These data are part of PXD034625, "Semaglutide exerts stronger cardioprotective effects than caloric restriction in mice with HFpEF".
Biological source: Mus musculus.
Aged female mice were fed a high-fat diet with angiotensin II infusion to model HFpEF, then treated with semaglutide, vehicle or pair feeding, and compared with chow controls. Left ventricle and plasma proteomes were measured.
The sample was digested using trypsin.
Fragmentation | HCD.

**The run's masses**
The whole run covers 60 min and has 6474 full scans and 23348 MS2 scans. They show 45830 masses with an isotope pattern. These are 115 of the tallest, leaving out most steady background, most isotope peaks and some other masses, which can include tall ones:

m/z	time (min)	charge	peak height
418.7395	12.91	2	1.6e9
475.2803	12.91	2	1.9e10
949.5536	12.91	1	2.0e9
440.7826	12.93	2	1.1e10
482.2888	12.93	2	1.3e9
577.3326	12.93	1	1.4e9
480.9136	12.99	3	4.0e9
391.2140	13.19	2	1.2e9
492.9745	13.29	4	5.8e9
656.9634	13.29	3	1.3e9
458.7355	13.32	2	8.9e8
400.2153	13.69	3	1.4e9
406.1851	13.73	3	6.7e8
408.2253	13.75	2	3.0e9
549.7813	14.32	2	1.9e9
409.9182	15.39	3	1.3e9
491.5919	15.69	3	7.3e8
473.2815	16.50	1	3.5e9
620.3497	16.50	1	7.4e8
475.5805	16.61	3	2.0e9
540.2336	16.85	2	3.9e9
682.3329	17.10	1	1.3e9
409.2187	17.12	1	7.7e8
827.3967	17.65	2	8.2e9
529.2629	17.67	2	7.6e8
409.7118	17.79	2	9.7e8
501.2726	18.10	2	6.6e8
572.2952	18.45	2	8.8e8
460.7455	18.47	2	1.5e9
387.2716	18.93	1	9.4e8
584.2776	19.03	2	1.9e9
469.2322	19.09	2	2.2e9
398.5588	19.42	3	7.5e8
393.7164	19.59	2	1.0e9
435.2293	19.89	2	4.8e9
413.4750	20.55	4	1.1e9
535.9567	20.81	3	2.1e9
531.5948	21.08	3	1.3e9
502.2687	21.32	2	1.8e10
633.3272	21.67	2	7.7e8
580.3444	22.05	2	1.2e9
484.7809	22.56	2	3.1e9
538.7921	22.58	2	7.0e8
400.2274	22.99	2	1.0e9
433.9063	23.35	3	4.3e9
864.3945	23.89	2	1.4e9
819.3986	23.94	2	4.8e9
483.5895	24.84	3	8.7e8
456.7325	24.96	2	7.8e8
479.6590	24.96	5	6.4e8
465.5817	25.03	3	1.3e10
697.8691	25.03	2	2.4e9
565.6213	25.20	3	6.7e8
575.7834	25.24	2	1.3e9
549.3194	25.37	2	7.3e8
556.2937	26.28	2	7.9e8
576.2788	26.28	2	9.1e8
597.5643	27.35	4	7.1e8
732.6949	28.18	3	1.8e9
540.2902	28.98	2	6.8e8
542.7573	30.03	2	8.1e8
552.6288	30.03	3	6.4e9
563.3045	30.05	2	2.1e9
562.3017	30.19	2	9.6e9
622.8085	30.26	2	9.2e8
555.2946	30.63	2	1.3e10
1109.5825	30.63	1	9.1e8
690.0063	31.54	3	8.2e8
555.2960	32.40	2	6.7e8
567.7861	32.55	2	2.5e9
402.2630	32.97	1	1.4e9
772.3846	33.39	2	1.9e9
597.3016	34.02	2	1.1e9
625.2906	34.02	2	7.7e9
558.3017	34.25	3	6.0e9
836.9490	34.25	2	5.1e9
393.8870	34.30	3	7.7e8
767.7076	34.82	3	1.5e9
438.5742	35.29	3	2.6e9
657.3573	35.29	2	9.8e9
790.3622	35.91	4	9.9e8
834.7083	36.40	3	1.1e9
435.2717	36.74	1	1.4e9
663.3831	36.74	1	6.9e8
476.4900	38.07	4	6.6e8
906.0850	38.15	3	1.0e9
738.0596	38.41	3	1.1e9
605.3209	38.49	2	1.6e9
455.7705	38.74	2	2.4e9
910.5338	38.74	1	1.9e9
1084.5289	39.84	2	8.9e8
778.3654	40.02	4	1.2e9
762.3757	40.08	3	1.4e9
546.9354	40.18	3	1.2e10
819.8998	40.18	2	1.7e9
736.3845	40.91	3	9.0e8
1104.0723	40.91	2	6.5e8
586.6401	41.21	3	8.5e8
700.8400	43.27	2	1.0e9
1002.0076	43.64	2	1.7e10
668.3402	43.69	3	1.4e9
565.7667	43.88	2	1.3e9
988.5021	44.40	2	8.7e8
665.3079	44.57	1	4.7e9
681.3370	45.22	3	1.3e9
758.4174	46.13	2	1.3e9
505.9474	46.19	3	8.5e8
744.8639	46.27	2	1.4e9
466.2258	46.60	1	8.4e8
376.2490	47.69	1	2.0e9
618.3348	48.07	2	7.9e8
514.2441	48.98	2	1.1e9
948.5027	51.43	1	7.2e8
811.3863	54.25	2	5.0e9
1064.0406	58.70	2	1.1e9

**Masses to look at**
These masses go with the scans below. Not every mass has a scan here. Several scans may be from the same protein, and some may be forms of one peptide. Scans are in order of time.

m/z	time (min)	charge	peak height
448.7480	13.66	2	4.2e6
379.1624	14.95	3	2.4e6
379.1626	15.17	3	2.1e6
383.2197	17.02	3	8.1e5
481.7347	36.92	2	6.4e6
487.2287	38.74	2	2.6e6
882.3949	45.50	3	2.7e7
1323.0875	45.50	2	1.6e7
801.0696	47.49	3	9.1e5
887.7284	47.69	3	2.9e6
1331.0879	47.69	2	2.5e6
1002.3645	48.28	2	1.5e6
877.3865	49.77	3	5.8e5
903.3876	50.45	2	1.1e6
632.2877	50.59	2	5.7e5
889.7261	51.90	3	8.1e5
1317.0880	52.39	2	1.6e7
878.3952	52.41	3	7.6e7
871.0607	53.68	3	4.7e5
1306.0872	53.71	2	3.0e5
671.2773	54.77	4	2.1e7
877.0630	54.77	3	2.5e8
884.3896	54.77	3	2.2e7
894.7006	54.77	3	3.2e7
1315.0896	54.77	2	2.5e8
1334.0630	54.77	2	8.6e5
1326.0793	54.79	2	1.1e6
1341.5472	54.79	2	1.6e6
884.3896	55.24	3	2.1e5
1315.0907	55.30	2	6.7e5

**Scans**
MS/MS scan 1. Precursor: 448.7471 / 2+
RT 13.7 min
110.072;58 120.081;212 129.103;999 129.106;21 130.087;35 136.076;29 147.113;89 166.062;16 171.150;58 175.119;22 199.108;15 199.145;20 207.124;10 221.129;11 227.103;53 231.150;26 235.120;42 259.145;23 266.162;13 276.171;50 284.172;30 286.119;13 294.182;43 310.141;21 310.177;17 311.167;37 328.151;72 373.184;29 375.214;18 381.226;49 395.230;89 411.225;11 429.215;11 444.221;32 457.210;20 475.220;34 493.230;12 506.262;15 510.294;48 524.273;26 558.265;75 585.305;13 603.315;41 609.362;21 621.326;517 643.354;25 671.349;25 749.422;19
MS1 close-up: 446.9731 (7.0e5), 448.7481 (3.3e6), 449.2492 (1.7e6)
Annotation: {"imm. F": 120.081, "y1-H2O": 129.103, "y1-NH3": 130.087, "y1": 147.113, "b2-NH3": 259.145, "b2": 276.171, "y2": 294.182, "internal-PET-H2O": 310.141, "y5++": 311.167, "internal-PET": 328.151, "y6++": 375.214, "y3": 395.230, "internal-PETF": 475.220, "y4-H2O": 506.262, "y4": 524.273, "b5-H2O": 585.305, "b5": 603.315, "y5": 621.326, "y6": 749.422}
Rank 1: FKPETFK
Probability correct: 0.99
Not ruled out: none

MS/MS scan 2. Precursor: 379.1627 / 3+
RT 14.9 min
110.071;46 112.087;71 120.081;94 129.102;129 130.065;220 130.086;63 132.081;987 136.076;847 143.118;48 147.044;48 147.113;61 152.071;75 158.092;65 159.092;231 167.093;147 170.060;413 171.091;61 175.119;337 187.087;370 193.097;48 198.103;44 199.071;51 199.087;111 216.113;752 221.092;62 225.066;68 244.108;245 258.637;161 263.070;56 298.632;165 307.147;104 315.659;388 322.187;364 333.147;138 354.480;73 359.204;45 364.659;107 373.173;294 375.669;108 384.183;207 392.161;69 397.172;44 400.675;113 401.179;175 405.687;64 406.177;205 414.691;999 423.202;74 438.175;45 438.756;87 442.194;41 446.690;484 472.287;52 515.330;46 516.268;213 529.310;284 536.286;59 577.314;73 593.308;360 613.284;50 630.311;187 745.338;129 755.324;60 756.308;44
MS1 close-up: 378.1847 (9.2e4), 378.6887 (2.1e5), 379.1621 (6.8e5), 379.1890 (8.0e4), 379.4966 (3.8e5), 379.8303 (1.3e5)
Annotation: {"imm. H": 110.071, "imm. R-NH3": 112.087, "imm. F": 120.081, "y1-NH3": 158.092, "imm. W": 159.092, "y1": 175.119, "a2": 216.113, "b2": 244.108, "y3++": 258.637, "y4-NH3++": 307.147, "y4++": 315.659, "y2": 322.187, "y5-NH3++": 364.659, "y5++": 373.173, "y6-CH4SO++": 414.691, "y6-NH3++": 438.175, "y6++": 446.690, "y3": 516.268, "y4-NH3": 613.284, "y4": 630.311, "y5": 745.338}
Rank 1: GWM[Oxidation]DNH[Carbamidomethyl]FR
Probability correct: 0.90
Not ruled out: none

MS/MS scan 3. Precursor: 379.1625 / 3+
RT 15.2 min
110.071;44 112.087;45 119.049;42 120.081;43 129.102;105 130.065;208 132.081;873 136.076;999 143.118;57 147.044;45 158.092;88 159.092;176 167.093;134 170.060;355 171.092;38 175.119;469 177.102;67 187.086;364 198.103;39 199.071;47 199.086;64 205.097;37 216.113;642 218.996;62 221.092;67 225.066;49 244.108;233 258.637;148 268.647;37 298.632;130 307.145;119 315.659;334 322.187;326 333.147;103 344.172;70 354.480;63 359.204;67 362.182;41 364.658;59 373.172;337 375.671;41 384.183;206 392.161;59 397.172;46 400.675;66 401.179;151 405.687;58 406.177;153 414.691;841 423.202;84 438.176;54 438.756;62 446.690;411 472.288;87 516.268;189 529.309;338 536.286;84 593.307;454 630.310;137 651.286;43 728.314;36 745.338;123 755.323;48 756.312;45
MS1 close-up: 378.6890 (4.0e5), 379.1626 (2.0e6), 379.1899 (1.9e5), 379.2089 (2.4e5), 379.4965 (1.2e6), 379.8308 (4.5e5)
Same precursor as scan 2 and at about the same time. Recurring here: scan 2's y2, y3, y3++, y4, y4++, y5, y5++ and y6++.
Annotation: {"imm. H": 110.071, "imm. R-NH3": 112.087, "imm. F": 120.081, "y1-NH3": 158.092, "imm. W": 159.092, "y1": 175.119, "a2": 216.113, "b2": 244.108, "y3++": 258.637, "y4-NH3++": 307.145, "y4++": 315.659, "y2": 322.187, "y5-NH3++": 364.658, "y5++": 373.172, "y6-CH4SO++": 414.691, "y6-NH3++": 438.176, "y6++": 446.690, "y3": 516.268, "y4": 630.310, "y5-NH3": 728.314, "y5": 745.338}
Rank 1: GWM[Oxidation]DNH[Carbamidomethyl]FR
Probability correct: 0.90
Not ruled out: none

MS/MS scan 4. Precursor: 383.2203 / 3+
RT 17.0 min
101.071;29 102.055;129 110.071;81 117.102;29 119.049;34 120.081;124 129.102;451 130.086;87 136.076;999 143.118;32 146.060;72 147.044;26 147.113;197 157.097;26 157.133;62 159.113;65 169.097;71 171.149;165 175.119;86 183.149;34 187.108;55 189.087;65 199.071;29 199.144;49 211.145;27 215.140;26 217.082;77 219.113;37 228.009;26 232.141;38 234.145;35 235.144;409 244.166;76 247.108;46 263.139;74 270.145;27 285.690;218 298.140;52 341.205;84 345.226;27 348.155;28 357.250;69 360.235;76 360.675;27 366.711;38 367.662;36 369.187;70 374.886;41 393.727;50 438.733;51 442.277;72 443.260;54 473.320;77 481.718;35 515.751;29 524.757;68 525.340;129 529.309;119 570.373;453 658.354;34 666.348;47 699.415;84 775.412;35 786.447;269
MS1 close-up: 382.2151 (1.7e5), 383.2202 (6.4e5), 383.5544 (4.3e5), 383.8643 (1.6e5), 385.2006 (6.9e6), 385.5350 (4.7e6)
Annotation: {"imm. E": 102.055, "y1-H2O": 129.102, "y1-NH3": 130.086, "imm. Y": 136.076, "y1": 147.113, "internal-VS-CO": 159.113, "internal-VS-H2O": 169.097, "internal-VV-CO": 171.149, "internal-PL-CO": 183.149, "internal-VS": 187.108, "internal-SE-CO": 189.087, "internal-SE-H2O": 199.071, "internal-VV": 199.144, "internal-PL": 211.145, "internal-SE": 217.082, "a2": 235.144, "b2": 263.139, "y5++": 285.690, "y6-H2O++": 341.205, "y3": 360.235, "y7++": 393.727, "y8++": 443.260, "y4": 473.320, "y5": 570.373, "y6": 699.415, "y7": 786.447}
Rank 1: YVVSEPLGRK
Probability correct: 0.99
Not ruled out: none

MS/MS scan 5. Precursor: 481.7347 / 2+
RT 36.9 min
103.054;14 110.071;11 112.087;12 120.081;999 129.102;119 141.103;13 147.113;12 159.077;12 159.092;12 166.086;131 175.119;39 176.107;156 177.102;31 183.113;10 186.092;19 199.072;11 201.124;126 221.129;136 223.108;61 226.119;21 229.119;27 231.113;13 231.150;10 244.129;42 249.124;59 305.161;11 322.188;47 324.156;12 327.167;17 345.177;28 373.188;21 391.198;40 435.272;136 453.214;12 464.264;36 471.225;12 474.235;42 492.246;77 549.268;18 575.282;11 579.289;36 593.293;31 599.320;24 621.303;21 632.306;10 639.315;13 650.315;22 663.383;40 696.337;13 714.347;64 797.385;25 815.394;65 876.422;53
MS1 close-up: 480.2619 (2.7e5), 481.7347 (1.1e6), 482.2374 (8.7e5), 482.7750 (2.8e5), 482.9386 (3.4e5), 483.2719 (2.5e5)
Annotation: {"imm. F": 120.081, "internal-TG": 159.077, "y1": 166.086, "a2": 221.129, "y2": 223.108, "b2-H2O": 231.113, "internal-DK": 244.129, "b2": 249.124, "y3": 324.156, "internal-TDK-H2O": 327.167, "internal-TDK": 345.177, "internal-DKF": 391.198, "y4-H2O": 453.214, "y4": 471.225, "b4-H2O": 474.235, "b4": 492.246, "y5": 599.320, "b5-H2O": 621.303, "b5": 639.315, "y6-H2O": 696.337, "y6": 714.347, "b7": 797.385, "y7": 815.394}
Rank 1: FTDKFTGF
Probability correct: 0.99
Not ruled out: none

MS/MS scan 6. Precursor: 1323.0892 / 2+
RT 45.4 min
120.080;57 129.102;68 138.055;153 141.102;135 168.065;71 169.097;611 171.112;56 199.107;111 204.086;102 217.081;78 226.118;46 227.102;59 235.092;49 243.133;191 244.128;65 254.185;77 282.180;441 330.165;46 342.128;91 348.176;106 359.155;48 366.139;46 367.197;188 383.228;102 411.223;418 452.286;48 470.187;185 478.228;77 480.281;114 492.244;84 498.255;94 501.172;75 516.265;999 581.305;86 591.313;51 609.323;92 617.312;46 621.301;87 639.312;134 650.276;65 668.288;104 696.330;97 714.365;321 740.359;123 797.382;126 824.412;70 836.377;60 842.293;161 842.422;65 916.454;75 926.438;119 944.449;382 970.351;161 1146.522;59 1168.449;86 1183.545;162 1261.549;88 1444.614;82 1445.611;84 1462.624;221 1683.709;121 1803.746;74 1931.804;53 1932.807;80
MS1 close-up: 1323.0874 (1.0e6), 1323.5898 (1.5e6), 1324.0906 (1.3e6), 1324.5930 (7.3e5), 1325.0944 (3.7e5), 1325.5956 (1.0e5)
Relative to scan 5, the neutral mass is about 1682.71 Da heavier. The peaks in common include scan 5's b4, b5 and b7. Moved by the same mass: that scan's b2 to 1931.804 (b16 here).
Annotation: {"imm. F": 120.080, "internal-PA-CO": 141.102, "internal-PA": 169.097, "internal-PT-CO": 171.112, "internal-PT": 199.107, "y2-H2O": 217.081, "internal-QP": 226.118, "internal-PE": 227.102, "y2": 235.092, "internal-IE": 243.133, "internal-DK": 244.128, "internal-PAI": 282.180, "y3-H2O": 330.165, "internal-PED": 342.128, "y3": 348.176, "internal-PTPA": 367.197, "internal-TPAI": 383.228, "internal-PAIE": 411.223, "internal-PEDQ": 470.187, "internal-PTPAI": 480.281, "b4": 492.244, "y5-H2O": 498.255, "y5": 516.265, "internal-PTPAIE": 609.323, "y6": 617.312, "b5-H2O": 621.301, "b5": 639.312, "internal-PEDQPT": 668.288, "y7": 714.365, "b6": 740.359, "b7": 797.382, "y8-H2O": 824.412, "y8": 842.422, "a8": 916.454, "b8-H2O": 926.438, "b8": 944.449, "b9": 1146.522, "y11": 1183.545, "b10": 1261.549, "b12-H2O": 1444.614, "b12-H2O iso1": 1445.611, "b12": 1462.624, "y15-H2O": 1683.709, "b15": 1803.746, "b16": 1931.804, "b16 iso1": 1932.807}
Rank 1: FTDKFTGFW[Oxidation]DSNPEDQPTPAIES
Probability correct: 0.90
Not ruled out: none

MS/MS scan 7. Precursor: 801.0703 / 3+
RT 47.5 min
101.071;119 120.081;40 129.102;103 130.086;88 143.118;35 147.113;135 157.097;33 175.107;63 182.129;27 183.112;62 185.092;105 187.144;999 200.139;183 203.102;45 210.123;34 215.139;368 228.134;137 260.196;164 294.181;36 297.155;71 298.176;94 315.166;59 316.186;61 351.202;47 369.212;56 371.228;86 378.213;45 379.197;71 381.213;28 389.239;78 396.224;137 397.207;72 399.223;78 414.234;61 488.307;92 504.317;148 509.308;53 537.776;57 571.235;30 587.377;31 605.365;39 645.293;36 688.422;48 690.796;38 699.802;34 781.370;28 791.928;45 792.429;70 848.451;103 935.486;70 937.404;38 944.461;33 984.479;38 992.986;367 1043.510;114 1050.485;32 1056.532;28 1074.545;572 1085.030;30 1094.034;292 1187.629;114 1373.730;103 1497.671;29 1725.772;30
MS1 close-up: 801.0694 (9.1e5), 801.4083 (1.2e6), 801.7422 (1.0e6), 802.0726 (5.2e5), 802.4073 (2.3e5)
Annotation: {"imm. F": 120.081, "y1-H2O": 129.102, "y1-NH3": 130.086, "y1": 147.113, "internal-TT-CO": 175.107, "internal-TT-H2O": 185.092, "a2": 187.144, "internal-TT": 203.102, "b2": 215.139, "y2": 260.196, "b3-H2O": 298.176, "b3": 316.186, "y3-H2O": 371.228, "y3": 389.239, "b4-H2O": 399.223, "y4": 488.307, "y5": 587.377, "y6": 688.422, "y7": 848.451, "y8": 935.486, "y15++": 944.461, "y16-NH3++": 984.479, "y16++": 992.986, "y17++": 1043.510, "y18-H2O++": 1085.030, "y18++": 1094.034}
Rank 1: TLTTPYFRDEELSC[Carbamidomethyl]TVVELK
Probability correct: 0.99
Not ruled out: none

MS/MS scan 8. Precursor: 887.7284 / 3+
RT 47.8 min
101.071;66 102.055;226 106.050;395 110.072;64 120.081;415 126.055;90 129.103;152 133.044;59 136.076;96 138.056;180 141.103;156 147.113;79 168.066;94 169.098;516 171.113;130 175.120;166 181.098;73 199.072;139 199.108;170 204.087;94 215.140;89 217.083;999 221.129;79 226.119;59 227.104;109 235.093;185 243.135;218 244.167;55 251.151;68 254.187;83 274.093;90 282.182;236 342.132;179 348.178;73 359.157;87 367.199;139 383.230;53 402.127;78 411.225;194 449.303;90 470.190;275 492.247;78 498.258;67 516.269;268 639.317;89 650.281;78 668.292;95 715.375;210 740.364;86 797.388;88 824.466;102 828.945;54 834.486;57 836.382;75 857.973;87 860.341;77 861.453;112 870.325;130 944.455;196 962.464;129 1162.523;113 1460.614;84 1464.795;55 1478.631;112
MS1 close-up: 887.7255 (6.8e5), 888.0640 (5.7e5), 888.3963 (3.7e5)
Relative to scan 6, the neutral mass is about 16.00 Da heavier. The peaks in common include scan 6's b4, b5, b6, b7, b8, y2, y3 and y5. Moved by the same mass: that scan's b9 to 1162.523, b12 to 1478.631.
Annotation: {"imm. Q": 101.071, "imm. E": 102.055, "y1": 106.050, "imm. F": 120.081, "y2-H2O": 217.083, "a2": 221.129, "y2": 235.093, "internal-PAI": 282.182, "internal-PED": 342.132, "y3": 348.178, "internal-PTPA": 367.199, "internal-TPAI": 383.230, "internal-PAIE": 411.225, "internal-PEDQ": 470.190, "b4": 492.247, "y5-H2O": 498.258, "y5": 516.269, "b5": 639.317, "internal-PEDQPT": 668.292, "b6": 740.364, "b7": 797.388, "b8": 944.455, "b9": 1162.523, "b12-H2O": 1460.614, "b12": 1478.631}
Rank 1: FTDKFTGFW[Dioxidation]DSNPEDQPTPAIES
Probability correct: 0.90
Not ruled out: none

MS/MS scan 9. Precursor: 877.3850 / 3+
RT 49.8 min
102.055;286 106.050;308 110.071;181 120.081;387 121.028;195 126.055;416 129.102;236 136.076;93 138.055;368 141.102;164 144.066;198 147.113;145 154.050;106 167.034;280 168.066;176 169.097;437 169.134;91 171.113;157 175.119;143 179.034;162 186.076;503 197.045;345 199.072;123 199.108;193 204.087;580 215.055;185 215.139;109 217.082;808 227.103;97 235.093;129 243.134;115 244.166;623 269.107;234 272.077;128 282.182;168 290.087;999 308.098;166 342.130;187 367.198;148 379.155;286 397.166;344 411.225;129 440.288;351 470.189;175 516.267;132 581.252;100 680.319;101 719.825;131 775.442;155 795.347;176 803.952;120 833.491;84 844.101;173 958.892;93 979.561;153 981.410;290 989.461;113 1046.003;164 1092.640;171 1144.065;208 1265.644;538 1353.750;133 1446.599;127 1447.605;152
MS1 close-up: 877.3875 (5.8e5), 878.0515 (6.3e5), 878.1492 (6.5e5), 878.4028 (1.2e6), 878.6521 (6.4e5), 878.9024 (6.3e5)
Compared with scan 6, the neutral mass is about 15.03 Da lighter. Shared peaks include scan 6's y2 and y5. Moved by the same mass: scan 6's b12 to 1447.605.
Annotation: {"imm. E": 102.055, "y1": 106.050, "imm. F": 120.081, "y2-H2O": 217.082, "y2": 235.093, "y5": 516.267, "b16++": 958.892, "b12": 1447.605}
Rank 1: FTDKFTGFWDSN[Deamidated]PEDQPTPAIES
Probability correct: 0.50
Not ruled out: none

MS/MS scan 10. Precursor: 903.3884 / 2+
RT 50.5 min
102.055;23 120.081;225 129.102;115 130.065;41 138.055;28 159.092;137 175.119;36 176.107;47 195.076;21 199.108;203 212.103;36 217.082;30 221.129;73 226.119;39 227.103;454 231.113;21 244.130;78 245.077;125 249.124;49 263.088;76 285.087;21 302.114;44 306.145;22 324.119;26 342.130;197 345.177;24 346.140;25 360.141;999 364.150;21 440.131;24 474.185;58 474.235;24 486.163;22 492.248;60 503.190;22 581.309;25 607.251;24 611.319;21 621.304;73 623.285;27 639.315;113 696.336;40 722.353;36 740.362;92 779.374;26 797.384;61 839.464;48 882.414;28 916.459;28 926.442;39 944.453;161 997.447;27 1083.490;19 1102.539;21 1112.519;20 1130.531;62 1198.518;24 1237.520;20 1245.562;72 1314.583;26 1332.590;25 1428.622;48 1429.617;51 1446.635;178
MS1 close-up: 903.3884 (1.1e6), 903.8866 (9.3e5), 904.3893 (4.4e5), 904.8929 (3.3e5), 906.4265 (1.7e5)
Against scan 5, the neutral mass is about 843.31 Da heavier. Shared peaks include scan 5's b2, b4, b5 and b7.
Annotation: {"imm. E": 102.055, "imm. F": 120.081, "imm. W": 159.092, "internal-PE-CO": 199.108, "internal-NP": 212.103, "internal-TD": 217.082, "a2": 221.129, "internal-PE": 227.103, "b2-H2O": 231.113, "internal-DK": 244.130, "y2-H2O": 245.077, "b2": 249.124, "y2": 263.088, "internal-WD": 302.114, "internal-FTG": 306.145, "y3-H2O": 342.130, "internal-TDK": 345.177, "b3-H2O": 346.140, "y3": 360.141, "b3": 364.150, "y4": 474.185, "b4-H2O": 474.235, "b4": 492.248, "internal-WDSN": 503.190, "a5": 611.319, "b5-H2O": 621.304, "b10++": 623.285, "b5": 639.315, "b6-H2O": 722.353, "b6": 740.362, "b7-H2O": 779.374, "b7": 797.384, "a8": 916.459, "b8-H2O": 926.442, "b8": 944.453, "a9": 1102.539, "b9-H2O": 1112.519, "b9": 1130.531, "b10": 1245.562, "b11-H2O": 1314.583, "b11": 1332.590, "b12-H2O": 1428.622, "b12-NH3": 1429.617, "b12": 1446.635}
Rank 1: FTDKFTGFWDSNPED
Probability correct: 0.99
Not ruled out: none

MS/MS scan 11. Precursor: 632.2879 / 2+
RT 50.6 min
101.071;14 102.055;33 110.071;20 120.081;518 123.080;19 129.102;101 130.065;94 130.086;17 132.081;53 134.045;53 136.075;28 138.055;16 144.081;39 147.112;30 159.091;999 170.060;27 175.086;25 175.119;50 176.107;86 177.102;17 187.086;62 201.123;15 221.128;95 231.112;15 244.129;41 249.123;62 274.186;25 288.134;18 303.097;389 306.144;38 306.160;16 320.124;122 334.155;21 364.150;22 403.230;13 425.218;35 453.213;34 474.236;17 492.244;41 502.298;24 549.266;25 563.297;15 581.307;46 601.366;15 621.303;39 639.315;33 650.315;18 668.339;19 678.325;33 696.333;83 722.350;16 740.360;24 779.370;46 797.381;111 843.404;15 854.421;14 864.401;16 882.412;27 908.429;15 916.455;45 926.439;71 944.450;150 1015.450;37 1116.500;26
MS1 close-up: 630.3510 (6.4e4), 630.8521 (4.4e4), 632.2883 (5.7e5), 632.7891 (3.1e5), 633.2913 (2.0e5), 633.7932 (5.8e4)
Against scan 5, the neutral mass is about 301.11 Da heavier. Recurring here: that scan's b2, b4, b5 and b7. Shifted by that mass: scan 5's y6 to 1015.450 (y8 here), y7 to 1116.500 (y9 here).
Annotation: {"imm. F": 120.081, "y1": 134.045, "imm. W": 159.091, "a2": 221.128, "b2-H2O": 231.112, "internal-DK": 244.129, "b2": 249.123, "internal-FTG-H2O": 288.134, "internal-FTG": 306.144, "internal-FW-CO": 306.160, "y2": 320.124, "internal-FW": 334.155, "b3": 364.150, "internal-FTGF": 453.213, "b4-H2O": 474.236, "b4": 492.244, "b5-H2O": 621.303, "b5": 639.315, "b6-H2O": 722.350, "b6": 740.360, "b7-H2O": 779.370, "b7": 797.381, "y7-H2O": 882.412, "a8": 916.455, "b8-H2O": 926.439, "b8": 944.450, "y8": 1015.450, "y9": 1116.500}
Rank 1: FTDKFTGFWD
Probability correct: 0.99
Not ruled out: none

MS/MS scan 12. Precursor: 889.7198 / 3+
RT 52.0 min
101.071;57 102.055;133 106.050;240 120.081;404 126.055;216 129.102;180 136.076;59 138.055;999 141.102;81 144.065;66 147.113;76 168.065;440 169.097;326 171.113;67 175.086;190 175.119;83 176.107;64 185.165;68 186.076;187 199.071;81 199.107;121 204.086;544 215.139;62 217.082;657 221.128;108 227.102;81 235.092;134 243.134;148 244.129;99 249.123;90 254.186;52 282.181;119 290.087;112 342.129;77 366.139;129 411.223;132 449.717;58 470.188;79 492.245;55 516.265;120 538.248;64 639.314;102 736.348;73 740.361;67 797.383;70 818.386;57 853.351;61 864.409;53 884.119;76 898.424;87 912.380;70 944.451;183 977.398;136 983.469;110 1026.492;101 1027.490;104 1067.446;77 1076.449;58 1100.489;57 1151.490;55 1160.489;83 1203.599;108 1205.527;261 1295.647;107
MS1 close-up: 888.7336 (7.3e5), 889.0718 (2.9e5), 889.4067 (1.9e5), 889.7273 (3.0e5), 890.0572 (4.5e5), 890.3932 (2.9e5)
Against scan 8, this peptide measures about 5.97 Da heavier. The peaks in common include scan 8's b4, b5, b6, b7, b8, y1, y2 and y5.
Annotation: {"imm. Q": 101.071, "imm. E": 102.055, "y1": 106.050, "imm. F": 120.081, "y2-H2O": 217.082, "a2": 221.128, "y2": 235.092, "b2": 249.123, "internal-PAI": 282.181, "internal-PED": 342.129, "internal-PAIE": 411.223, "internal-PEDQ": 470.188, "b4": 492.245, "y5": 516.265, "b5": 639.314, "b6": 740.361, "b7": 797.383, "b8": 944.451, "b20++": 1160.489}
Rank 1: FTDKFTGFWDSNPEDQPTPAIES and a potassium ion in place of a proton (+37.956 Da), position not fixed by the fragments
Probability correct: 0.90
Not ruled out: none

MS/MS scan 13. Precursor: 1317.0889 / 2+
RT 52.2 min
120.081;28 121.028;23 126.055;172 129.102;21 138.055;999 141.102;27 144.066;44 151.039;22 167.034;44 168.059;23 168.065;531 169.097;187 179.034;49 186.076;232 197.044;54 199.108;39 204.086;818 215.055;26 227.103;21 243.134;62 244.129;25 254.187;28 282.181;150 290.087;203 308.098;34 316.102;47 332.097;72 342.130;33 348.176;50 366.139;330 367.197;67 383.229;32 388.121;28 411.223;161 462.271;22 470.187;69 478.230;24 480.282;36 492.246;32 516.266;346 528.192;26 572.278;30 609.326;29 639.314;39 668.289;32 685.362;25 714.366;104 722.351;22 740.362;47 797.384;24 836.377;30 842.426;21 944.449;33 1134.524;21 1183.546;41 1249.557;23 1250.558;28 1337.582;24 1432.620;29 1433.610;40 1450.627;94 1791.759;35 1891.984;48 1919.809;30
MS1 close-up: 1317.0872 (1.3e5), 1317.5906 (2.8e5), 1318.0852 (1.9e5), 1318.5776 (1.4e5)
Against scan 6, this peptide measures about 12.00 Da lighter. Shared peaks include scan 6's b6, b7, b8, y3, y5, y7, y8 and y11. Moved by the same mass: scan 6's b9 to 1134.524, b10 to 1249.557, b12 to 1450.627, b15 to 1791.759, b16 to 1919.809.
Annotation: {"imm. F": 120.081, "y3": 348.176, "b4": 492.246, "y5": 516.266, "b5": 639.314, "y7": 714.366, "b6-H2O": 722.351, "b6": 740.362, "b7": 797.384, "y8": 842.426, "b8": 944.449, "b9": 1134.524, "y11": 1183.546, "b10": 1249.557, "b10 iso1": 1250.558, "b12-H2O": 1432.620, "b12-NH3": 1433.610, "b12": 1450.627, "b15": 1791.759, "b16": 1919.809}
Rank 1: FTDKFTGFW[Trp->Kynurenin]DSNPEDQPTPAIES
Probability correct: 0.90
Not ruled out: none

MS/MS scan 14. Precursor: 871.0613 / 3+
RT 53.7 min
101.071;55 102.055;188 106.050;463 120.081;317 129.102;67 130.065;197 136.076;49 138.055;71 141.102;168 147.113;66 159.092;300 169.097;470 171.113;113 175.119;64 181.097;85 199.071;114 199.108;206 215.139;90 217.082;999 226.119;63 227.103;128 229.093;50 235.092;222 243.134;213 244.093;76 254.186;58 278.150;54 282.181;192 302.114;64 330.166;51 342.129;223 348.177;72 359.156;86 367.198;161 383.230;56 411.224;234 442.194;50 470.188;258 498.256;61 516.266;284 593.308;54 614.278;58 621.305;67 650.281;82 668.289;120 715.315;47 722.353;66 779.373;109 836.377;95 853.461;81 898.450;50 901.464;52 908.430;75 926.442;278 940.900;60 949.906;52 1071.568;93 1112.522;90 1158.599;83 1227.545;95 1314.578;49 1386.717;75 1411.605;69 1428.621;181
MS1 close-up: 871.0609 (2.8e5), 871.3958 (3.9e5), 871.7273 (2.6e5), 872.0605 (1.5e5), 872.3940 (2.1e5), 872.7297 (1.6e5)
Against scan 13, the neutral mass is about 22.00 Da lighter. Recurring here: that scan's y3 and y5. Shifted by that mass: that scan's b9 to 1112.522, b10 to 1227.545, b12 to 1428.621.
Annotation: {"imm. Q": 101.071, "imm. E": 102.055, "y1": 106.050, "imm. F": 120.081, "internal-PA-CO": 141.102, "imm. W": 159.092, "internal-PA": 169.097, "internal-PT-CO": 171.113, "internal-PT-H2O": 181.097, "internal-TD[Dehydrated]": 199.071, "internal-PT": 199.108, "internal-IE-CO": 215.139, "y2-H2O": 217.082, "internal-D[Dehydrated]K": 226.119, "internal-PE": 227.103, "y2": 235.092, "internal-IE": 243.134, "internal-DQ": 244.093, "internal-PAI": 282.181, "internal-WD": 302.114, "y3-H2O": 330.166, "internal-PED": 342.129, "y3": 348.177, "internal-PTPA": 367.198, "internal-TPAI": 383.230, "internal-PAIE": 411.224, "internal-DQPT": 442.194, "internal-PEDQ": 470.188, "y5-H2O": 498.256, "y5": 516.266, "a5": 593.308, "b10++": 614.278, "b5": 621.305, "internal-PEDQPT": 668.289, "b6": 722.353, "b7": 779.373, "a8": 898.450, "b8-H2O": 908.430, "b8": 926.442, "b16-NH3++": 940.900, "b9": 1112.522, "b10": 1227.545, "b11": 1314.578, "b12-NH3": 1411.605, "b12": 1428.621}
Rank 1: FTD[Dehydrated]KFTGFWDSNPEDQPTPAIES
Probability correct: 0.55
Not ruled out: FT[Dehydrated]DKFTGFWDSNPEDQPTPAIES (0.25); FTDKFT[Dehydrated]GFWDSNPEDQPTPAIES (0.10)
The site of the modification is ambiguous.

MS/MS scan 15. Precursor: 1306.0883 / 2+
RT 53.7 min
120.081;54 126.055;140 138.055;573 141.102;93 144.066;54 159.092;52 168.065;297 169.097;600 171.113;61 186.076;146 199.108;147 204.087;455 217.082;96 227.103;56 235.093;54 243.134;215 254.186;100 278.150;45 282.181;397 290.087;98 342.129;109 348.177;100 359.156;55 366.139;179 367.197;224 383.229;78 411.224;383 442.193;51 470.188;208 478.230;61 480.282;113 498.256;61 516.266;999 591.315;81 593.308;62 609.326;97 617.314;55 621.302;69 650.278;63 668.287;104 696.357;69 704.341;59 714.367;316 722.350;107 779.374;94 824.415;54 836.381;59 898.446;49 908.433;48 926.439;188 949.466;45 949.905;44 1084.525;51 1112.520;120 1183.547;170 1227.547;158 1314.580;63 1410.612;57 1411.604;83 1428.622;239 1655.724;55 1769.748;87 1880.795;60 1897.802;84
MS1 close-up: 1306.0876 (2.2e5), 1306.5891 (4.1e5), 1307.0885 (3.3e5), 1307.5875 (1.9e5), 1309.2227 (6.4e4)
Against scan 13, this peptide measures about 22.00 Da lighter. Shared peaks include that scan's y3, y5, y7 and y11. Shifted by that mass: that scan's b9 to 1112.520, b10 to 1227.547, b12 to 1428.622, b15 to 1769.748, b16 to 1897.802.
Annotation: {"imm. F": 120.081, "imm. W": 159.092, "y2-H2O": 217.082, "y2": 235.093, "internal-PAI": 282.181, "internal-PED": 342.129, "y3": 348.177, "internal-PTPA": 367.197, "internal-TPAI": 383.229, "internal-PAIE": 411.224, "internal-DQPT": 442.193, "internal-PEDQ": 470.188, "internal-PTPAI": 480.282, "y5-H2O": 498.256, "y5": 516.266, "a5": 593.308, "internal-PTPAIE": 609.326, "y6": 617.314, "b5": 621.302, "internal-PEDQPT": 668.287, "y7-H2O": 696.357, "b6-H2O": 704.341, "y7": 714.367, "b6": 722.350, "b7": 779.374, "y8-H2O": 824.415, "a8": 898.446, "b8-H2O": 908.433, "b8": 926.439, "a9": 1084.525, "b9": 1112.520, "y11": 1183.547, "b10": 1227.547, "b11": 1314.580, "b12-H2O": 1410.612, "b12-NH3": 1411.604, "b12": 1428.622, "b15": 1769.748, "b16": 1897.802}
Rank 1: FTD[Dehydrated]KFTGFWDSNPEDQPTPAIES
Probability correct: 0.50
Not ruled out: FT[Dehydrated]DKFTGFWDSNPEDQPTPAIES (0.25); FTDKFT[Dehydrated]GFWDSNPEDQPTPAIES (0.10)
The site of the modification is ambiguous.

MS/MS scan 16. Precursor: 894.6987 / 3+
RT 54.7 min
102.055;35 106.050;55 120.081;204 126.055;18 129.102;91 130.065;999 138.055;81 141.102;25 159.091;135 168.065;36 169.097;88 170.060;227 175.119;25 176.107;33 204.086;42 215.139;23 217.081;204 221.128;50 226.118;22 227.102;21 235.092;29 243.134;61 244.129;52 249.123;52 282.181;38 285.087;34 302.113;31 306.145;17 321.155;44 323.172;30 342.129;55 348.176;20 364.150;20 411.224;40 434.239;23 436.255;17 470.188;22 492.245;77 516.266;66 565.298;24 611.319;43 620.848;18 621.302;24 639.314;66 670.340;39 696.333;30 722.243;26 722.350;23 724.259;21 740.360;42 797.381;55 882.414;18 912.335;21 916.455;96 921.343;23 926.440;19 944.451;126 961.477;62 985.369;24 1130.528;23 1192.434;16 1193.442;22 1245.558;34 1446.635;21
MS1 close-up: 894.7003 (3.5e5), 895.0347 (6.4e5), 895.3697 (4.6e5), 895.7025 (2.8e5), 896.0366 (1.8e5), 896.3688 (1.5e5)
Relative to scan 12, the neutral mass is about 14.94 Da heavier. Recurring here: that scan's b4, b5, b6, b7, b8, y1, y2 and y5.
Annotation: {"imm. E": 102.055, "y1": 106.050, "imm. F": 120.081, "imm. W": 159.091, "y2-H2O": 217.081, "a2": 221.128, "y2": 235.092, "b2": 249.123, "internal-PAI": 282.181, "internal-FTG": 306.145, "y3": 348.176, "b3": 364.150, "internal-PAIE": 411.224, "internal-KFTG": 434.239, "b4": 492.245, "y5": 516.266, "a5": 611.319, "b5-H2O": 621.302, "b5": 639.314, "b6-H2O": 722.350, "b6": 740.360, "b7": 797.381, "a8": 916.455, "b8-H2O": 926.440, "b8": 944.451, "b9": 1130.528, "b10": 1245.558, "b12": 1446.635}
Rank 1: FTDKFTGFWDSNPEDQPTPAIES + an iron(III) ion in place of three protons (+52.911 Da) (site open)
Probability correct: 0.90
Not ruled out: none

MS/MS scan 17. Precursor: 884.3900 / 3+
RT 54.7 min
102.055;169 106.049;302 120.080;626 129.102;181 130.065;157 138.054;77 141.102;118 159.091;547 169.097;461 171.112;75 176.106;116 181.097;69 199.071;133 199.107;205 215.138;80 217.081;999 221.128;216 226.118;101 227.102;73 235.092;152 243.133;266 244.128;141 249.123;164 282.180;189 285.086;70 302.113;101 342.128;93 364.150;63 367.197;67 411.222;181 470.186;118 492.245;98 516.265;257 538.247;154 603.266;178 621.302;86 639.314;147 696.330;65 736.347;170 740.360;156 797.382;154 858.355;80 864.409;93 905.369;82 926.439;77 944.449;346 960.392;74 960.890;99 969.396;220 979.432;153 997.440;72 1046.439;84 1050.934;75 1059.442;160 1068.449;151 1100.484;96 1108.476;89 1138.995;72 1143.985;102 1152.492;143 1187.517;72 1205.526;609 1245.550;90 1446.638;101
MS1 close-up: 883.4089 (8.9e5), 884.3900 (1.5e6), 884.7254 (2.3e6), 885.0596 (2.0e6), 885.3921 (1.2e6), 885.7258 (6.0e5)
Against scan 6, the neutral mass is about 5.98 Da heavier. Recurring here: that scan's b4, b5, b6, b7, b8, y2 and y5.
Annotation: {"imm. E": 102.055, "y1": 106.049, "imm. F": 120.080, "internal-PA-CO": 141.102, "imm. W": 159.091, "internal-PA": 169.097, "internal-PT-CO": 171.112, "internal-PT-H2O": 181.097, "internal-PT": 199.107, "internal-IE-CO": 215.138, "y2-H2O": 217.081, "a2": 221.128, "internal-QP": 226.118, "internal-PE": 227.102, "y2": 235.092, "internal-IE": 243.133, "internal-DK": 244.128, "b2": 249.123, "internal-PAI": 282.180, "internal-WD": 302.113, "b3": 364.150, "internal-PTPA": 367.197, "internal-PAIE": 411.222, "b4": 492.245, "y5": 516.265, "b5-H2O": 621.302, "b5": 639.314, "b6": 740.360, "b7": 797.382, "b15++": 905.369, "b8-H2O": 926.439, "b8": 944.449, "b16-H2O++": 960.392, "b16-NH3++": 960.890, "b16++": 969.396, "y9": 979.432, "b18-H2O++": 1059.442, "b18++": 1068.449, "y10": 1108.476, "b20-NH3++": 1143.985, "b20++": 1152.492, "y11-H2O": 1187.517, "y11": 1205.526, "b10": 1245.550, "b12": 1446.638}
Rank 1: FTDKFTGFWDSNPEDQPTPAIES with a sodium ion in place of a proton (+21.982 Da); the site is not settled
Probability correct: 0.90
Not ruled out: none

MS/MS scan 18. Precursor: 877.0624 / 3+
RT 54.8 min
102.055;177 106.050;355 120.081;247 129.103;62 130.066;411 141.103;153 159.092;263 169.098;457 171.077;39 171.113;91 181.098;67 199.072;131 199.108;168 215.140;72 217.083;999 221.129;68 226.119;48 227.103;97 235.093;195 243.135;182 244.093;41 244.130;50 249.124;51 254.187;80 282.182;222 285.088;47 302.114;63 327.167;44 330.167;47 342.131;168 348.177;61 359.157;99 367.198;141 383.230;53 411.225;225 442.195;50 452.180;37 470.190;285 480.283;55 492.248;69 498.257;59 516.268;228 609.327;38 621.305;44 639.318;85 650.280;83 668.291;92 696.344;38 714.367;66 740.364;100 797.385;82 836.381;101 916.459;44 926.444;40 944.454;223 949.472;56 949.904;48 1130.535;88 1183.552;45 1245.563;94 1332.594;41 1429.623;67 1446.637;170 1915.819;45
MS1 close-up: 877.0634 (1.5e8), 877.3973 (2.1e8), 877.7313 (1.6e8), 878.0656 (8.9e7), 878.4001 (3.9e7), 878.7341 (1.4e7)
Against scan 13, the neutral mass is about 4.00 Da lighter. The peaks in common include scan 13's b5, b6, b7, b8, y3, y5, y7 and y11. Shifted by that mass: scan 13's b9 to 1130.535, b10 to 1245.563, b12 to 1446.637, b16 to 1915.819.
Annotation: {"imm. E": 102.055, "y1": 106.050, "imm. F": 120.081, "internal-PA-CO": 141.103, "imm. W": 159.092, "internal-PA": 169.098, "internal-PT-CO": 171.113, "internal-PT-H2O": 181.098, "internal-PT": 199.108, "internal-IE-CO": 215.140, "y2-H2O": 217.083, "a2": 221.129, "internal-QP": 226.119, "internal-PE": 227.103, "y2": 235.093, "internal-IE": 243.135, "internal-DQ": 244.093, "internal-DK": 244.130, "b2": 249.124, "internal-PAI": 282.182, "internal-WD": 302.114, "internal-QPT": 327.167, "y3-H2O": 330.167, "internal-PED": 342.131, "y3": 348.177, "internal-PTPA": 367.198, "internal-TPAI": 383.230, "internal-PAIE": 411.225, "internal-DQPT": 442.195, "internal-PEDQ": 470.190, "internal-PTPAI": 480.283, "b4": 492.248, "y5-H2O": 498.257, "y5": 516.268, "internal-PTPAIE": 609.327, "b5-H2O": 621.305, "b5": 639.318, "internal-PEDQPT": 668.291, "y7": 714.367, "b6": 740.364, "b7": 797.385, "a8": 916.459, "b8-H2O": 926.444, "b8": 944.454, "b16-NH3++": 949.904, "b9": 1130.535, "y11": 1183.552, "b10": 1245.563, "b11": 1332.594, "b12-NH3": 1429.623, "b12": 1446.637, "b16": 1915.819}
Rank 1: FTDKFTGFWDSNPEDQPTPAIES
Probability correct: 0.99
Not ruled out: none

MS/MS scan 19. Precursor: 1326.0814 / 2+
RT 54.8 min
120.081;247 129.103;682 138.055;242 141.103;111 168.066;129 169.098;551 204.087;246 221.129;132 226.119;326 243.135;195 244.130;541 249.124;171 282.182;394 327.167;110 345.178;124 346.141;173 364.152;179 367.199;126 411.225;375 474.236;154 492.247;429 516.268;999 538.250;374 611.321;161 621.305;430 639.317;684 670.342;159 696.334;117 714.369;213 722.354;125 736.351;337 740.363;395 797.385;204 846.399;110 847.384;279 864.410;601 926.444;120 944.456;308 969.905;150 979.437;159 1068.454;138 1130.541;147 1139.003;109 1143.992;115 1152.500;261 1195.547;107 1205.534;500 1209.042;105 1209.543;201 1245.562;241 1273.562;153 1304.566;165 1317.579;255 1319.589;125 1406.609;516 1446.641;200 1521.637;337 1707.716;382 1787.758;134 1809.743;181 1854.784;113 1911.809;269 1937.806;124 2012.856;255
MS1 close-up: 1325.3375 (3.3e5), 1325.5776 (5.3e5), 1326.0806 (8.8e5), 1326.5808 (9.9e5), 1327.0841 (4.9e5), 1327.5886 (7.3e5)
Same neutral mass as scan 17, in a different charge state and at about the same time. Recurring here: that scan's b8, b10, b12, b18++, b20++, y5, y9 and y11.
Annotation: {"imm. F": 120.081, "internal-PA-CO": 141.103, "internal-PA": 169.098, "a2": 221.129, "internal-QP": 226.119, "internal-IE": 243.135, "internal-DK": 244.130, "b2": 249.124, "internal-PAI": 282.182, "internal-QPT": 327.167, "internal-TDK": 345.178, "b3-H2O": 346.141, "b3": 364.152, "internal-PTPA": 367.199, "internal-PAIE": 411.225, "b4-H2O": 474.236, "b4": 492.247, "y5": 516.268, "a5": 611.321, "b5-H2O": 621.305, "b5": 639.317, "y7": 714.369, "b6-H2O": 722.354, "b6": 740.363, "b7": 797.385, "b8-H2O": 926.444, "b8": 944.456, "y9": 979.437, "b18++": 1068.454, "b9": 1130.541, "b20-NH3++": 1143.992, "b20++": 1152.500, "y11": 1205.534, "b21++": 1209.042, "b21++ iso1": 1209.543, "b10": 1245.562, "b22++": 1273.562, "parent-NH3++": 1317.579, "y13": 1406.609, "b12": 1446.641, "y14": 1521.637, "y15": 1707.716, "b15": 1809.743, "y16": 1854.784, "y17": 1911.809, "b16": 1937.806, "y18": 2012.856}
Rank 1: FTDKFTGFWDSNPEDQPTPAIES with a sodium ion in place of a proton (+21.982 Da); the site is not settled
Probability correct: 0.90
Not ruled out: none

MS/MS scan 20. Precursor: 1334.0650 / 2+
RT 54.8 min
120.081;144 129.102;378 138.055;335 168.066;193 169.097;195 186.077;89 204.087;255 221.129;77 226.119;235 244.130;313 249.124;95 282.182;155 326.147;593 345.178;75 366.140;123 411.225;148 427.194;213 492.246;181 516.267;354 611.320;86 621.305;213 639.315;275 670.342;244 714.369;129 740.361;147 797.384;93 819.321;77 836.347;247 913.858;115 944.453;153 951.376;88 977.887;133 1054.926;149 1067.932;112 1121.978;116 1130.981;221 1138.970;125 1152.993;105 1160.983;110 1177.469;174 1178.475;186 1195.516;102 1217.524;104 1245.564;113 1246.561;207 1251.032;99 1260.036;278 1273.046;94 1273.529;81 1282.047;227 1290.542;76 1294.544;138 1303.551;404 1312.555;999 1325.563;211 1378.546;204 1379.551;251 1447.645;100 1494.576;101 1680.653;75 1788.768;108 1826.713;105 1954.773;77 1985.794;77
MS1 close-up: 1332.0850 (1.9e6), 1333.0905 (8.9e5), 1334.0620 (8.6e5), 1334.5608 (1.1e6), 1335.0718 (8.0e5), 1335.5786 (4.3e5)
Annotation: {"imm. F": 120.081, "a2": 221.129, "b2": 249.124, "internal-PAI": 282.182, "internal-TDK": 345.178, "internal-PAIE": 411.225, "b4": 492.246, "y5": 516.267, "a5": 611.320, "b5-H2O": 621.305, "b5": 639.315, "y7": 714.369, "b6": 740.361, "b7": 797.384, "b8": 944.453, "b18-NH3++": 1067.932, "b10": 1245.564, "parent-NH3++": 1325.563}
Rank 1: FTDKFTGFWDSNPEDQPTPAIES with a calcium ion in place of two protons (+37.947 Da) (unlocalised)
Probability correct: 0.40
Not ruled out: none

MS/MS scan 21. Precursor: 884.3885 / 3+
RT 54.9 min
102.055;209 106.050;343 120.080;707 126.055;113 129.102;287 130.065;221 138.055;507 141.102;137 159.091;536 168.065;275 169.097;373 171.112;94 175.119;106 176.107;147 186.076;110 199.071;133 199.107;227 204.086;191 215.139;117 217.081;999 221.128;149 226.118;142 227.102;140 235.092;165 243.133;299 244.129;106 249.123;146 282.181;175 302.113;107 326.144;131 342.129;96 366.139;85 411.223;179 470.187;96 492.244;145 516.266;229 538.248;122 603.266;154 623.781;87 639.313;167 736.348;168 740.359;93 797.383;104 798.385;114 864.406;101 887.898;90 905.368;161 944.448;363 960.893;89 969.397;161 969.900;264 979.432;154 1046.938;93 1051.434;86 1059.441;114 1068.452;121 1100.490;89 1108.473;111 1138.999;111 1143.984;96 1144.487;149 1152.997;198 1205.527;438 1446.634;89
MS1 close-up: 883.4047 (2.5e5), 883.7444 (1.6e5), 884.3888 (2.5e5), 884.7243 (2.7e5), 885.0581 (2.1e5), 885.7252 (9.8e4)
The same precursor as scan 17 and at about the same time. Shared peaks include that scan's b16++, b18++, y1, y2, y5, y9, y10 and y11.
Annotation: {"imm. E": 102.055, "y1": 106.050, "imm. F": 120.080, "internal-PA-CO": 141.102, "imm. W": 159.091, "internal-PA": 169.097, "internal-PT-CO": 171.112, "internal-PT": 199.107, "internal-IE-CO": 215.139, "y2-H2O": 217.081, "a2": 221.128, "internal-QP": 226.118, "internal-PE": 227.102, "y2": 235.092, "internal-IE": 243.133, "internal-DK": 244.129, "b2": 249.123, "internal-PAI": 282.181, "internal-WD": 302.113, "internal-PAIE": 411.223, "b4": 492.244, "y5": 516.266, "b5": 639.313, "b6": 740.359, "b7": 797.383, "b15++": 905.368, "b8": 944.448, "b16-NH3++": 960.893, "b16++": 969.397, "b16++ iso1": 969.900, "y9": 979.432, "b18-H2O++": 1059.441, "b18++": 1068.452, "y10": 1108.473, "b20-NH3++": 1143.984, "b20-NH3++ iso1": 1144.487, "y11": 1205.527, "b12": 1446.634}
Rank 1: FTDKFTGFWDSNPEDQPTPAIES with a sodium ion in place of a proton (+21.982 Da) (unlocalised)
Probability correct: 0.90
Not ruled out: none

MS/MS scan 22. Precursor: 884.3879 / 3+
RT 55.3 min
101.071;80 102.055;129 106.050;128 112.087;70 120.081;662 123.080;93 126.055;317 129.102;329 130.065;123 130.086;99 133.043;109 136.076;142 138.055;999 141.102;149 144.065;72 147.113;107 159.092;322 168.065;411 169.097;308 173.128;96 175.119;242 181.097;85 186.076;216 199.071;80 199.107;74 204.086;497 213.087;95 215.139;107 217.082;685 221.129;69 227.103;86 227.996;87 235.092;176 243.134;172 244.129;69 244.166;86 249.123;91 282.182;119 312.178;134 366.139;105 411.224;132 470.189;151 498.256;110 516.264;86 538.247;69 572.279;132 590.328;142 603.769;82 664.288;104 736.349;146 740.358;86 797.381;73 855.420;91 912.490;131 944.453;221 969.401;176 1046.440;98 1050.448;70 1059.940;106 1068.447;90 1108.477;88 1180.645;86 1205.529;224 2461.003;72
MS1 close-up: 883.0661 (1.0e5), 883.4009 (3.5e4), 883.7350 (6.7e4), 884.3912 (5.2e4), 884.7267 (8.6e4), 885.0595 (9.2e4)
Annotation: {"imm. Q": 101.071, "imm. E": 102.055, "y1": 106.050, "imm. F": 120.081, "imm. W": 159.092, "y2-H2O": 217.082, "a2": 221.129, "y2": 235.092, "b2": 249.123, "internal-PAI": 282.182, "internal-PAIE": 411.224, "y5-H2O": 498.256, "y5": 516.264, "b6": 740.358, "b7": 797.381, "b8": 944.453, "b16++": 969.401, "b18-NH3++": 1059.940, "b18++": 1068.447, "y10": 1108.477, "y11": 1205.529}
Rank 1: FTDKFTGFWDSNPEDQPTPAIES, carrying a sodium ion in place of a proton (+21.982 Da) at an undetermined site
Probability correct: 0.40
Not ruled out: none

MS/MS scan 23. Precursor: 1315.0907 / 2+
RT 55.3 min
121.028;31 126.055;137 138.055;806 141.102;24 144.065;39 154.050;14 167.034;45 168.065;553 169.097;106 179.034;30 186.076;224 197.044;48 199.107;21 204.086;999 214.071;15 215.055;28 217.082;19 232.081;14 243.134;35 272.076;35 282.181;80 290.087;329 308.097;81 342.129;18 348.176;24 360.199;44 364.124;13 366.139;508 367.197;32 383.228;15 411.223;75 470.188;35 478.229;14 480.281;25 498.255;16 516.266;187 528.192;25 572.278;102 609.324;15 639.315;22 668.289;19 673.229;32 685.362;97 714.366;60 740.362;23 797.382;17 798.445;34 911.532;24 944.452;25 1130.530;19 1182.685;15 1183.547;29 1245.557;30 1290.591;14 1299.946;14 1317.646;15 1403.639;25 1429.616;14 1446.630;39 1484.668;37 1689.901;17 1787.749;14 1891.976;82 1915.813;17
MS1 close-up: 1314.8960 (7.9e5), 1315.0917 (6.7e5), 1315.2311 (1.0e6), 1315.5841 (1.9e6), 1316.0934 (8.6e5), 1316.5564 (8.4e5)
Same neutral mass as scan 18, at another charge. Recurring here: that scan's b9, b10, b12, b16, y3, y5, y7 and y11.
Annotation: {"y2-H2O": 217.082, "y3": 348.176, "y5-H2O": 498.255, "y5": 516.266, "b5": 639.315, "y7": 714.366, "b6": 740.362, "b7": 797.382, "b8": 944.452, "b9": 1130.530, "y11": 1183.547, "b10": 1245.557, "b12-NH3": 1429.616, "b12": 1446.630, "b15": 1787.749, "b16": 1915.813}
Rank 1: FTDKFTGFWDSNPEDQPTPAIES
Probability correct: 0.90
Not ruled out: none

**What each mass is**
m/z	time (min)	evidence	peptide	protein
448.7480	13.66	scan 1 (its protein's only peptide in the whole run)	FKPETFK	Clca3a1 (rests on one peptide)
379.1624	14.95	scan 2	GWM[Oxidation]DNH[Carbamidomethyl]FR	Apoc3
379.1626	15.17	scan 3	GWM[Oxidation]DNH[Carbamidomethyl]FR	Apoc3
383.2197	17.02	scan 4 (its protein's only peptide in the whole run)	YVVSEPLGRK	Dnase1 (rests on one peptide)
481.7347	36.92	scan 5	FTDKFTGF	Apoc3
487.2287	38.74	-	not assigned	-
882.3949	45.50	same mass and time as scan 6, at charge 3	FTDKFTGFW[Oxidation]DSNPEDQPTPAIES	Apoc3
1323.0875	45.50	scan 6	FTDKFTGFW[Oxidation]DSNPEDQPTPAIES	Apoc3
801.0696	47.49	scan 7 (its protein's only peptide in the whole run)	TLTTPYFRDEELSC[Carbamidomethyl]TVVELK	Serpina3c (rests on one peptide)
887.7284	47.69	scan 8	FTDKFTGFW[Dioxidation]DSNPEDQPTPAIES	Apoc3
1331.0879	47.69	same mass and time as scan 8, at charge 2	FTDKFTGFW[Dioxidation]DSNPEDQPTPAIES	Apoc3
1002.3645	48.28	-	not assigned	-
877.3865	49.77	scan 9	FTDKFTGFWDSN[Deamidated]PEDQPTPAIES (uncertain)	Apoc3, if the peptide is right
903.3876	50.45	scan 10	FTDKFTGFWDSNPED	Apoc3
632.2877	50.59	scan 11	FTDKFTGFWD	Apoc3
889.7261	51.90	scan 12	FTDKFTGFWDSNPEDQPTPAIES + a potassium ion in place of a proton (+37.956 Da) (site open)	Apoc3
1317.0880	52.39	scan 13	FTDKFTGFW[Trp->Kynurenin]DSNPEDQPTPAIES	Apoc3
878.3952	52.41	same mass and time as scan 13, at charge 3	FTDKFTGFW[Trp->Kynurenin]DSNPEDQPTPAIES	Apoc3
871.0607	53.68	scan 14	FTD[Dehydrated]KFTGFWDSNPEDQPTPAIES (site uncertain)	Apoc3
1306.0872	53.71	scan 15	FTD[Dehydrated]KFTGFWDSNPEDQPTPAIES (site uncertain)	Apoc3
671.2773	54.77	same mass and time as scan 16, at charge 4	FTDKFTGFWDSNPEDQPTPAIES, carrying an iron(III) ion in place of three protons (+52.911 Da) at an undetermined site	Apoc3
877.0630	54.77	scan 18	FTDKFTGFWDSNPEDQPTPAIES	Apoc3
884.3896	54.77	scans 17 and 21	FTDKFTGFWDSNPEDQPTPAIES and a sodium ion in place of a proton (+21.982 Da), position not fixed by the fragments	Apoc3
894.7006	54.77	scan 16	FTDKFTGFWDSNPEDQPTPAIES, carrying an iron(III) ion in place of three protons (+52.911 Da) at an undetermined site	Apoc3
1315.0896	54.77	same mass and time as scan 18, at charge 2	FTDKFTGFWDSNPEDQPTPAIES	Apoc3
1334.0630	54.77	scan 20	FTDKFTGFWDSNPEDQPTPAIES with a calcium ion in place of two protons (+37.947 Da) (unlocalised) (only a guess)	Apoc3, if the peptide is right
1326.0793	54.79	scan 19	FTDKFTGFWDSNPEDQPTPAIES + a sodium ion in place of a proton (+21.982 Da) (site open)	Apoc3
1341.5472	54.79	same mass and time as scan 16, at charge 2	FTDKFTGFWDSNPEDQPTPAIES with an iron(III) ion in place of three protons (+52.911 Da) (unlocalised)	Apoc3
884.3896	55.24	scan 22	FTDKFTGFWDSNPEDQPTPAIES with a sodium ion in place of a proton (+21.982 Da); the site is not settled (only a guess)	Apoc3, if the peptide is right
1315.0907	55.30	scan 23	FTDKFTGFWDSNPEDQPTPAIES	Apoc3

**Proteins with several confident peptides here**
- Scans 2, 3, 5, 6, 8, 10, 11, 12, 13, 14, 15, 16, 17, 18, 19, 21 and 23: 5 peptides of Apolipoprotein C-III (Apoc3, P33622). These scans cover residues 61-68 and 77-99 of its 99 residues. Scans 9, 20 and 22 may belong here too.